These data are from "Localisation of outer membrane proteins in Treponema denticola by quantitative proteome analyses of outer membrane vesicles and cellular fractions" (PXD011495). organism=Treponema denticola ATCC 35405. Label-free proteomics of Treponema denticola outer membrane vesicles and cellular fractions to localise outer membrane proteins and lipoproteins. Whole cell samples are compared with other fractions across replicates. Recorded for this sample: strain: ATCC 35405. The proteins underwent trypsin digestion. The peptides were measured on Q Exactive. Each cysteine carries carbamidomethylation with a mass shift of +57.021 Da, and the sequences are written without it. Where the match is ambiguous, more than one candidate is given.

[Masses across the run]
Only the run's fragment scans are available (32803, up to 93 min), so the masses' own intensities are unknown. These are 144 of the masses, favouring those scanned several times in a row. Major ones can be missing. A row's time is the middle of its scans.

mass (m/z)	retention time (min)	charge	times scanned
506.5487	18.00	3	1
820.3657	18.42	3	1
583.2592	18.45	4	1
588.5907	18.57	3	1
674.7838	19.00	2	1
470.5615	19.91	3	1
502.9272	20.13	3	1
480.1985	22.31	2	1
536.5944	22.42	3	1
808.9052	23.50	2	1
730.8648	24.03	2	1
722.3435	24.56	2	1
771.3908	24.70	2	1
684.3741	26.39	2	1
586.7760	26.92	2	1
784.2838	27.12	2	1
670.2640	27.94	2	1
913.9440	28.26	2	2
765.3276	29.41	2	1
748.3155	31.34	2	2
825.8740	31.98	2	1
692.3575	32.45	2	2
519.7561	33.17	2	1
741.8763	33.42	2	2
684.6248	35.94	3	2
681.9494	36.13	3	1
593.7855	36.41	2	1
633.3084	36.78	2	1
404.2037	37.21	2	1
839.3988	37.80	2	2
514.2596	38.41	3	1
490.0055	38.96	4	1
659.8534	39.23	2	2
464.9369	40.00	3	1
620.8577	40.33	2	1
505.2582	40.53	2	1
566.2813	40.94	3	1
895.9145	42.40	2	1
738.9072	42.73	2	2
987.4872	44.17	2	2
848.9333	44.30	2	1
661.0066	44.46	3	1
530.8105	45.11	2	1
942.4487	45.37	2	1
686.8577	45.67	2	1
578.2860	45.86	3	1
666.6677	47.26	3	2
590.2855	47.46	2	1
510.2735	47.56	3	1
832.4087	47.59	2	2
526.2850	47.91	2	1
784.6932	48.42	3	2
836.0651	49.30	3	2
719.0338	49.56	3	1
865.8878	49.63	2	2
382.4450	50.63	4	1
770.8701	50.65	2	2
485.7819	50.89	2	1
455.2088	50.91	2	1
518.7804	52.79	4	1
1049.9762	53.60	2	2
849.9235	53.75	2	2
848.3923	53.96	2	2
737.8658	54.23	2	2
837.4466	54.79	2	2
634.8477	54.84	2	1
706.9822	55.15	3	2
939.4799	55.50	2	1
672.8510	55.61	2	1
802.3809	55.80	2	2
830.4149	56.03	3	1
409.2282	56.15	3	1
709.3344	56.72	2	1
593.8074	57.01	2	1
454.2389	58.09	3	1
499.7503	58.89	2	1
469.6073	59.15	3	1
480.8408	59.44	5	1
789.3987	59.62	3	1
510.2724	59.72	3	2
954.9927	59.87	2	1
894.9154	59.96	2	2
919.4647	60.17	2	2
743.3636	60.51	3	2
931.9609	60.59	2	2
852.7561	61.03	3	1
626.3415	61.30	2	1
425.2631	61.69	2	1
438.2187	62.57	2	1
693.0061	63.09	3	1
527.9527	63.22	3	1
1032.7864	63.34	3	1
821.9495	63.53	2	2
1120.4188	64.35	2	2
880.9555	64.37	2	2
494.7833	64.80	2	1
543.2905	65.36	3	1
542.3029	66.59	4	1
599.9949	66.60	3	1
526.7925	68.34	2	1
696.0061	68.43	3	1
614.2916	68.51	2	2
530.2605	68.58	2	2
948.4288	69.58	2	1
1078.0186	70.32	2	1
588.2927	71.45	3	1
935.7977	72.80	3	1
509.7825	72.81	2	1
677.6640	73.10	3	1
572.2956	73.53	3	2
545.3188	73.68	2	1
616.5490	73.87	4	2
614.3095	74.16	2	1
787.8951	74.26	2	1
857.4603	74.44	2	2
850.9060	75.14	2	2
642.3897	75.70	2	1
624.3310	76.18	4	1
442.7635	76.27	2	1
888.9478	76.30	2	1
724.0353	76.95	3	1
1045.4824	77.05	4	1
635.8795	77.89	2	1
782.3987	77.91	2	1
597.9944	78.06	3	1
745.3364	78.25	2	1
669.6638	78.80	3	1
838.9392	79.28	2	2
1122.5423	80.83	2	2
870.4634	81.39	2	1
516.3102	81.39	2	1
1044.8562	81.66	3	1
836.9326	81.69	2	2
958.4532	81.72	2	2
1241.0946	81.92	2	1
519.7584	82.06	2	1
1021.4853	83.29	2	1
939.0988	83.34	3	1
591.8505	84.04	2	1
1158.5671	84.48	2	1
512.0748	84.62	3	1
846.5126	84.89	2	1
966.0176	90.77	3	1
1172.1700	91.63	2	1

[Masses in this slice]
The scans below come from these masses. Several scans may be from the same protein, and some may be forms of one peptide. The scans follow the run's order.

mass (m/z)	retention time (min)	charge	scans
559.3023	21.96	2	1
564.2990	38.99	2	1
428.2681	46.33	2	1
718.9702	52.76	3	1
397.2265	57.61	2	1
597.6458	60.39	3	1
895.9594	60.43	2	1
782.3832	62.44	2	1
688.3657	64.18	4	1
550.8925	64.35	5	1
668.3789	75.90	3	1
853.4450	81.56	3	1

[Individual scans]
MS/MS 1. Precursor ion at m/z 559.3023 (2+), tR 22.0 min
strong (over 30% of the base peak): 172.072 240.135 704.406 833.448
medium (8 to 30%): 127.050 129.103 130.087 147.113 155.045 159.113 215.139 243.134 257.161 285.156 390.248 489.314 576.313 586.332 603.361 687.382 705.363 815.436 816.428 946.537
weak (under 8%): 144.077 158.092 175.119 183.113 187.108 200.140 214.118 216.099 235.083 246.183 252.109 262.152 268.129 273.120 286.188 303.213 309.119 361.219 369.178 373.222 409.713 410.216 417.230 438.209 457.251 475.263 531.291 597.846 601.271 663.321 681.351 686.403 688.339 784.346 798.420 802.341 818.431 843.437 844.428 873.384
Fragment assignments:
y1+	147.113
y2+	303.213
y3+	390.248
y4+	489.314
y5+	603.361
y6+	704.406
y7+	833.448
y7++	417.230
y8+	946.537
b2+	172.072
b3+	285.156
y1-H2O+	129.103
y1-NH3+	130.087
y2-NH3+	286.188
y3-NH3+	373.222
y5-NH3+	586.332
y6-H2O+	686.403
y6-NH3+	687.382
y7-H2O+	815.436
y7-NH3+	816.428
b2-NH3+	155.045
b3-NH3+	268.129
a2+	144.077
a3+	257.161
int(VS-CO)	159.113
int(VS)	187.108
int(NV)	214.118
int(IE-CO)	215.139
int(TN)	216.099
int(IE)	243.134
int(NVSR)	457.251
ID: GNIETNVSRK
Match probability: 0.99

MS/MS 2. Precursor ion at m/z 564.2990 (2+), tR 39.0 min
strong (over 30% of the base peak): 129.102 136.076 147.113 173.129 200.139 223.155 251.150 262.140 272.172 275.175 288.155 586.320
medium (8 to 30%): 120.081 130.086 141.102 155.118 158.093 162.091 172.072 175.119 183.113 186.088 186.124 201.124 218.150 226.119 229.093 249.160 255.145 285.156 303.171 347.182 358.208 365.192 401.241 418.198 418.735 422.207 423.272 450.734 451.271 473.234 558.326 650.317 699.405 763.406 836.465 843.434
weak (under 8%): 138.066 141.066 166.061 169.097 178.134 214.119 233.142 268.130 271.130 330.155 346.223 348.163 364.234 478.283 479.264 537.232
Fragment assignments:
y1+	147.113
y2+	218.150
y4+	422.207
y5+	537.232
y6+	650.317
y8++	450.734
b3+	365.192
b4+	478.283
b7+	763.406
y1-H2O+	129.102
y1-NH3+	130.086
y2-NH3+	201.124
y4-CH4SO+	358.208
y5-CH4SO+	473.234
y6-CH4SO+	586.320
y7-CH4SO+	699.405
y8-CH4SO+	836.465
y8-CH4SO++	418.735
b3-H2O+	347.182
b3-NH3+	348.163
a2+	200.139
int(IHI)	364.234
int(HILD)	479.264
ID: NIHILDGM(+15.99)AK
Match probability: 0.99

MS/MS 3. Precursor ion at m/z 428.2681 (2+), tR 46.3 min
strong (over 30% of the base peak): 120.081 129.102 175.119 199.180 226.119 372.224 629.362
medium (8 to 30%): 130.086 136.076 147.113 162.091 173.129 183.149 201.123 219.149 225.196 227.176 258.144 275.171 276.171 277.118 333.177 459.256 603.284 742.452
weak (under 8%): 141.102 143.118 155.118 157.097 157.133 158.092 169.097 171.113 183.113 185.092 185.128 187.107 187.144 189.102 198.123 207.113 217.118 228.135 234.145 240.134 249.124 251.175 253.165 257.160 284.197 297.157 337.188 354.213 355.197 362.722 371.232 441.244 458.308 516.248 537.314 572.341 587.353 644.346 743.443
Fragment assignments:
y1+	147.113
y2+	275.171
y3+	372.224
y4+	459.256
y5+	572.341
y6+	629.362
y7+	742.452
b2+	227.176
b3+	284.197
y1-H2O+	129.102
y1-NH3+	130.086
y2-H2O+	257.160
y2-NH3+	258.144
y3-H2O+	354.213
y3-NH3+	355.197
y4-H2O+	441.244
y7-H2O++	362.722
a2+	199.180
int(LGIS)	371.232
ID: LLGISPQK
Match probability: 0.99

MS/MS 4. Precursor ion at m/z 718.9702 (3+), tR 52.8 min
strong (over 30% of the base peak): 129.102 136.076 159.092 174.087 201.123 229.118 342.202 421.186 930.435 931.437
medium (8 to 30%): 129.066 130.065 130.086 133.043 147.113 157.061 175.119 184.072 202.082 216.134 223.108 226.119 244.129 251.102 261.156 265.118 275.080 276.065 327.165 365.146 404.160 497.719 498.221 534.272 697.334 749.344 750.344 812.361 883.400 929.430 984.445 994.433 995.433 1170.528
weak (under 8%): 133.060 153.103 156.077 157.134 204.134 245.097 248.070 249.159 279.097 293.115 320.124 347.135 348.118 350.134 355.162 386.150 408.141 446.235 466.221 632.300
Fragment assignments:
y1+	147.113
y2+	261.156
y3+	421.186
y4+	534.272
y5+	697.334
y6+	812.361
y7+	883.400
y8+	984.445
y9+	1170.528
b2+	202.082
b3+	365.146
y1-H2O+	129.102
y1-NH3+	130.086
y2-NH3+	244.129
y3-NH3+	404.160
b2-H2O+	184.072
b3-H2O+	347.135
b3-NH3+	348.118
a2+	174.087
int(ADY)	350.134
int(YED)	408.141
immonium C(cam)	133.043
immonium Y	136.076
immonium W	159.092
ID: NSYEDCSKWTADYICNK isolated at M+1
Match probability: 0.99

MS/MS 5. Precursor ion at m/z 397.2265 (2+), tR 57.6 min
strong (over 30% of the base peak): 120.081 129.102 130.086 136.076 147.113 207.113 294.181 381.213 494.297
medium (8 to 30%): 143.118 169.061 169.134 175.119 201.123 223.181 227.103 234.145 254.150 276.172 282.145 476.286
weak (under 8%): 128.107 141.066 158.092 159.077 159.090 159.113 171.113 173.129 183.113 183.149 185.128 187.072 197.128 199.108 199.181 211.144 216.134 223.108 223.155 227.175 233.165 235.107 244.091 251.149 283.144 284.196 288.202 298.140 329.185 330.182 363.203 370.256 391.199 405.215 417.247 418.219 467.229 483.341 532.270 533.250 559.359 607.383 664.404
Fragment assignments:
y1+	147.113
y2+	294.181
y3+	381.213
y4+	494.297
y5+	607.383
y6+	664.404
b2+	187.072
y1-H2O+	129.102
y1-NH3+	130.086
y2-H2O+	276.172
y3-H2O+	363.203
y4-H2O+	476.286
b2-H2O+	169.061
b3-H2O+	282.145
a2+	159.077
int(GI-CO)	143.118
int(GI)	171.113
int(LS-CO)	173.129
int(LS-H2O)	183.113
int(IL-CO)	199.181
int(LS)	201.123
int(SF-CO)	207.113
int(IL)	227.175
int(SF)	235.107
int(GIL)	284.196
immonium F	120.081
ID: EGILSFK
Match probability: 0.99

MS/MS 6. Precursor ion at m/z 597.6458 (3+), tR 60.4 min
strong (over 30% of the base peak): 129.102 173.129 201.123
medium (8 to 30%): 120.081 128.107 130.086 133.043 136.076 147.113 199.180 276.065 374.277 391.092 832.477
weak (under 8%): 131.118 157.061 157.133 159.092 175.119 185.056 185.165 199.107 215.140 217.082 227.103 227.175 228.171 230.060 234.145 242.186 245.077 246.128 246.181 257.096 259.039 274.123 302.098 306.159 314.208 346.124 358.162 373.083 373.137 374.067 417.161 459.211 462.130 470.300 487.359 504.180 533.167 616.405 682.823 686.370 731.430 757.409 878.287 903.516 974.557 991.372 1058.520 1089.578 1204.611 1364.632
Fragment assignments:
y1+	147.113
y2+	246.181
y3+	374.277
y4+	487.359
y5+	616.405
y6+	731.430
y7+	832.477
y8+	903.516
y9+	974.557
y10+	1089.578
y11+	1204.611
y12+	1364.632
y12++	682.823
b2+	201.123
b3+	314.208
y1-H2O+	129.102
y1-NH3+	130.086
y2-H2O+	228.171
a2+	173.129
int(II-CO)	199.180
int(TD)	217.082
int(II)	227.175
int(LK)	242.186
int(DE)	245.077
int(IC-CO)	246.128
int(IC)	274.123
int(CD)	276.065
int(DDA)	302.098
int(TDE)	346.124
int(DEL)	358.162
int(DDAA)	373.137
int(CDD)	391.092
int(ATDE)	417.161
int(TDEL)	459.211
int(CDDA)	462.130
int(ELKV)	470.300
int(ICDD)	504.180
immonium C(cam)	133.043
ID: SIIICDDAATDELKVK
Match probability: 0.99

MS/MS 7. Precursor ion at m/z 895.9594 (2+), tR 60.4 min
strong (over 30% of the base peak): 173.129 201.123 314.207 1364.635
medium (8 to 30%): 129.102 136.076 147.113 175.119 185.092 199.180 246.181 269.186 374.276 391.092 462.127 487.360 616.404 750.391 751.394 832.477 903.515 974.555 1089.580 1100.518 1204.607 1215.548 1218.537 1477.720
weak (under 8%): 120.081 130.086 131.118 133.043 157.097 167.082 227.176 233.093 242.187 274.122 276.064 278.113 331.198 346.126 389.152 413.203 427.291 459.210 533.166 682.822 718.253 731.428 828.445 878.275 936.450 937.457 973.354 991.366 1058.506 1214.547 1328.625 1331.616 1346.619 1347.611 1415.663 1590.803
Same neutral mass as scan 6, in a different charge state and at about the same time. Shared peaks include that scan's y6+, y7+, y8+, y9+, y10+, y11+, y12+ and y12++.
Fragment assignments:
y1+	147.113
y2+	246.181
y3+	374.276
y4+	487.360
y5+	616.404
y6+	731.428
y7+	832.477
y8+	903.515
y9+	974.555
y10+	1089.580
y11+	1204.607
y12+	1364.635
y12++	682.822
y13+	1477.720
y14+	1590.803
b2+	201.123
b3+	314.207
b4+	427.291
y1-H2O+	129.102
y1-NH3+	130.086
y12-H2O+	1346.619
y12-NH3+	1347.611
a2+	173.129
int(II-CO)	199.180
int(II)	227.176
int(LK)	242.187
int(IC)	274.122
int(CD)	276.064
int(TDE)	346.126
int(ICD)	389.152
int(CDD)	391.092
int(TDEL)	459.210
int(CDDA)	462.127
immonium C(cam)	133.043
ID: SIIICDDAATDELKVK
Match probability: 0.90

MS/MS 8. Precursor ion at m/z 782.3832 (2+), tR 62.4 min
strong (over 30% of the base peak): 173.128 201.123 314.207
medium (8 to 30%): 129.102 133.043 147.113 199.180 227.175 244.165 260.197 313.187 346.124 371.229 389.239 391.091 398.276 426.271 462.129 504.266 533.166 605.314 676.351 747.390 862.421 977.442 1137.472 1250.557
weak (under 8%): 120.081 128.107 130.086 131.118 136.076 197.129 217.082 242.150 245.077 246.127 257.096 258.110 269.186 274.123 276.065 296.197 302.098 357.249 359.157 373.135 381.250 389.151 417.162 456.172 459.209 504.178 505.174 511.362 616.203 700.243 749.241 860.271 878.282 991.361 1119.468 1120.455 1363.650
Relative to scan 7, this peptide measures about 227.15 Da lighter. Recurring here: that scan's b2+, b3+ and y1+. Moved by the same mass: scan 7's y6+ to 504.266 (y4+ here), y7+ to 605.314 (y5+ here), y8+ to 676.351 (y6+ here), y9+ to 747.390 (y7+ here), y10+ to 862.421 (y8+ here).
Fragment assignments:
y1+	147.113
y2+	260.197
y3+	389.239
y4+	504.266
y5+	605.314
y6+	676.351
y7+	747.390
y8+	862.421
y9+	977.442
y10+	1137.472
y11+	1250.557
y12+	1363.650
b2+	201.123
b3+	314.207
y1-H2O+	129.102
y1-NH3+	130.086
y3-H2O+	371.229
y10-H2O+	1119.468
y10-NH3+	1120.455
b3-H2O+	296.197
a2+	173.128
int(II-CO)	199.180
int(TD)	217.082
int(II)	227.175
int(DE)	245.077
int(IC-CO)	246.127
int(DAA)	258.110
int(IC)	274.123
int(CD)	276.065
int(DDA)	302.098
int(TDE)	346.124
int(DAAT)	359.157
int(DDAA)	373.135
int(ICD)	389.151
int(CDD)	391.091
int(ATDE)	417.162
int(TDEL)	459.209
int(CDDA)	462.129
int(ICDD)	504.178
immonium C(cam)	133.043
ID: SIIICDDAATDELK
Match probability: 0.99

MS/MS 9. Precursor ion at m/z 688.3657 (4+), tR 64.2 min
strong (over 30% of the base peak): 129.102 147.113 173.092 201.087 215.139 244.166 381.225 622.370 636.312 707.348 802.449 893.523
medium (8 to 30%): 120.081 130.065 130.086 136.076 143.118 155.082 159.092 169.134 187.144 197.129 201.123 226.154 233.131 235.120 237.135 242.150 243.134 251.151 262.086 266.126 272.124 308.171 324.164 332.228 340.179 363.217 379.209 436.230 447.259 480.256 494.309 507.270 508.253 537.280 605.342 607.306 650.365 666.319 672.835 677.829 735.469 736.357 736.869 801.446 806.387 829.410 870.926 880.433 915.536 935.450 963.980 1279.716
Fragment assignments:
y1+	147.113
y2+	244.166
y3+	381.225
y4+	494.309
y5+	622.370
y8+	893.523
y11+	1279.716
b2+	201.087
b3+	272.124
b5+	508.253
b6+	636.312
b7+	707.348
b16++	829.410
y1-H2O+	129.102
y1-NH3+	130.086
y2-H2O+	226.154
y3-H2O+	363.217
y5-NH3+	605.342
b14-H2O++	677.829
b17-H2O++	870.926
b19-H2O++	963.980
a2+	173.092
a5+	480.256
int(TV)	201.123
int(HP)	235.120
int(VH)	237.135
int(LQ)	242.150
int(LH)	251.151
int(HQ)	266.126
int(AVH)	308.171
int(VSH)	324.164
int(QLH)	379.209
int(AVHQ)	436.230
immonium W	159.092
ID: AEAVHQAVEGGVSHVWTVSALQLHPK
Match probability: 0.99

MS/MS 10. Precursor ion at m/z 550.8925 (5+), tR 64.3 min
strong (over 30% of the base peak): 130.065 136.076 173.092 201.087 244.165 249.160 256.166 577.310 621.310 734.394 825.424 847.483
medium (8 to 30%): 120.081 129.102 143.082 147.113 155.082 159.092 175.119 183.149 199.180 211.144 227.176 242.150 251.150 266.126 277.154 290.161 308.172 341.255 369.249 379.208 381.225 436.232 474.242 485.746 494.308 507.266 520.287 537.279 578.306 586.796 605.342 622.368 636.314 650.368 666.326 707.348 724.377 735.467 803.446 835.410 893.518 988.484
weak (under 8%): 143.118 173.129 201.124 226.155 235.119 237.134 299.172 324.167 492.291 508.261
The same neutral mass as scan 9, in a different charge state and at about the same time. The peaks in common include that scan's b6+, b7+, y1+, y2+, y3+, y4+, y5+ and y8+.
Fragment assignments:
y1+	147.113
y2+	244.165
y3+	381.225
y4+	494.308
y5+	622.368
y8+	893.518
b2+	201.087
b6+	636.314
b7+	707.348
y1-H2O+	129.102
y2-H2O+	226.155
y5-NH3+	605.342
a2+	173.092
int(QAV)	299.172
int(AVH)	308.172
int(VSH)	324.167
int(QLH)	379.208
int(AVHQ)	436.232
int(LQLH)	492.291
immonium W	159.092
ID: AEAVHQAVEGGVSHVWTVSALQLHPK
Match probability: 0.90
Another precursor seems to contribute: AALIIFNQGR, charge 2, m/z 551.82; its peaks: b2+ 143.082, y1+ 175.119, b3+ 256.166, b4+ 369.249, y4+ 474.242, y5+ 621.310, y6+ 734.394, y7+ 847.483

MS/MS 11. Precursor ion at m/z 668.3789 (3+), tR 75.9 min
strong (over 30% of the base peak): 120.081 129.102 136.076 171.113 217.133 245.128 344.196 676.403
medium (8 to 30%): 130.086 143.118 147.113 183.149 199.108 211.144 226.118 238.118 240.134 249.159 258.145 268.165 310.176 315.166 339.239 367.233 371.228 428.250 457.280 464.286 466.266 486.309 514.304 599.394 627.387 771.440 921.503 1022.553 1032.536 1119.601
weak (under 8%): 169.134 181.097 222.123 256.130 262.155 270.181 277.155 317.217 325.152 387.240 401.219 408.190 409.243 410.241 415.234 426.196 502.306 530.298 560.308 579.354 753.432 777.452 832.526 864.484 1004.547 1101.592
Fragment assignments:
y1+	147.113
y2+	310.176
y3+	409.243
y4+	466.266
y5+	579.354
y6+	676.403
y7+	777.452
y8+	864.484
y9+	921.503
y10+	1022.553
y11+	1119.601
y11++	560.308
b2+	258.145
b7+	771.440
y1-H2O+	129.102
y1-NH3+	130.086
y10-H2O+	1004.547
y11-H2O+	1101.592
b2-H2O+	240.134
b7-H2O+	753.432
int(PTG-H2O)	238.118
int(PTG)	256.130
int(GLP)	268.165
int(VLG)	270.181
int(PFV)	344.196
int(PLGV)	367.233
int(PFVL)	457.280
int(PFVLG)	514.304
int(PLGVY)	530.298
int(PFVLGL)	627.387
immonium F	120.081
immonium Y	136.076
ID: EKPFVLGLPTGSTPLGVYK
Match probability: 0.99

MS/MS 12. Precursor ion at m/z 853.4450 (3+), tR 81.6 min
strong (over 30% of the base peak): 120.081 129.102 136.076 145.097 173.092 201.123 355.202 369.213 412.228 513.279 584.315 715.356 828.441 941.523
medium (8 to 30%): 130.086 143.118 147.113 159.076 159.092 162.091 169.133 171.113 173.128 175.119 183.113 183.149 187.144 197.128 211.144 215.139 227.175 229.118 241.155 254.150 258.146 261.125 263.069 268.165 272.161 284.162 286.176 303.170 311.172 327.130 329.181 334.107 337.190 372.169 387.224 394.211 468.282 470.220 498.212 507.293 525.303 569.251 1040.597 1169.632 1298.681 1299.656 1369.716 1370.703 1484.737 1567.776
Fragment assignments:
y1+	147.113
y4+	412.228
y5+	513.279
y6+	584.315
y7+	715.356
y8+	828.441
y9+	941.523
y10+	1040.597
y11+	1169.632
y12+	1298.681
y13+	1369.716
y14+	1484.737
b2+	173.092
b3+	286.176
b4+	387.224
y1-H2O+	129.102
y1-NH3+	130.086
y2-NH3+	201.123
y15-CH4SO+	1567.776
b3-H2O+	268.165
b4-H2O+	369.213
b5-H2O+	468.282
b6-H2O+	525.303
a2+	145.097
int(GI-CO)	143.118
int(GT)	159.076
int(GI)	171.113
int(LT-CO)	187.144
int(LT-H2O)	197.128
int(LT)	215.139
int(LI)	227.175
int(EV)	229.118
int(IGT-H2O)	254.150
int(TVG)	258.146
int(IM(+15.99))	261.125
int(M(+15.99)D)	263.069
int(IGT)	272.161
int(GIGT)	329.181
int(M(+15.99)DA)	334.107
ID: TALTVGIGTIM(+15.99)DAEEVLIMATGHAK
Match probability: 0.99

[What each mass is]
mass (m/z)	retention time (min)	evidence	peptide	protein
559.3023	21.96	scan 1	GNIETNVSRK	nagB
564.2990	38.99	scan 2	NIHILDGM(+15.99)AK	nagB
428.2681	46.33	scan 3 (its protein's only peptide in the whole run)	LLGISPQK	DUF6630 domain-containing protein (Q73QA5) (rests on one peptide)
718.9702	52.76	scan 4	NSYEDCSKWTADYICNK isolated at M+1	nagB
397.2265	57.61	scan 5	EGILSFK	nagB
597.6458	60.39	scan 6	SIIICDDAATDELKVK	nagB
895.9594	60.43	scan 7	SIIICDDAATDELKVK	nagB
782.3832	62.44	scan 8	SIIICDDAATDELK	nagB
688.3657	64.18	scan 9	AEAVHQAVEGGVSHVWTVSALQLHPK	nagB
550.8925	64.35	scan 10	AEAVHQAVEGGVSHVWTVSALQLHPK	nagB
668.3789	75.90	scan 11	EKPFVLGLPTGSTPLGVYK	nagB
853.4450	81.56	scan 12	TALTVGIGTIM(+15.99)DAEEVLIMATGHAK	nagB

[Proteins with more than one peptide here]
- Scans 1, 2, 4, 5, 6, 7, 8, 9, 10, 11 and 12: 9 peptides of Glucosamine-6-phosphate deaminase (nagB, Q73QV6). These scans cover residues 7-23, 32-50, 58-64, 103-112, 184-250 and 261-270 of its 270 residues.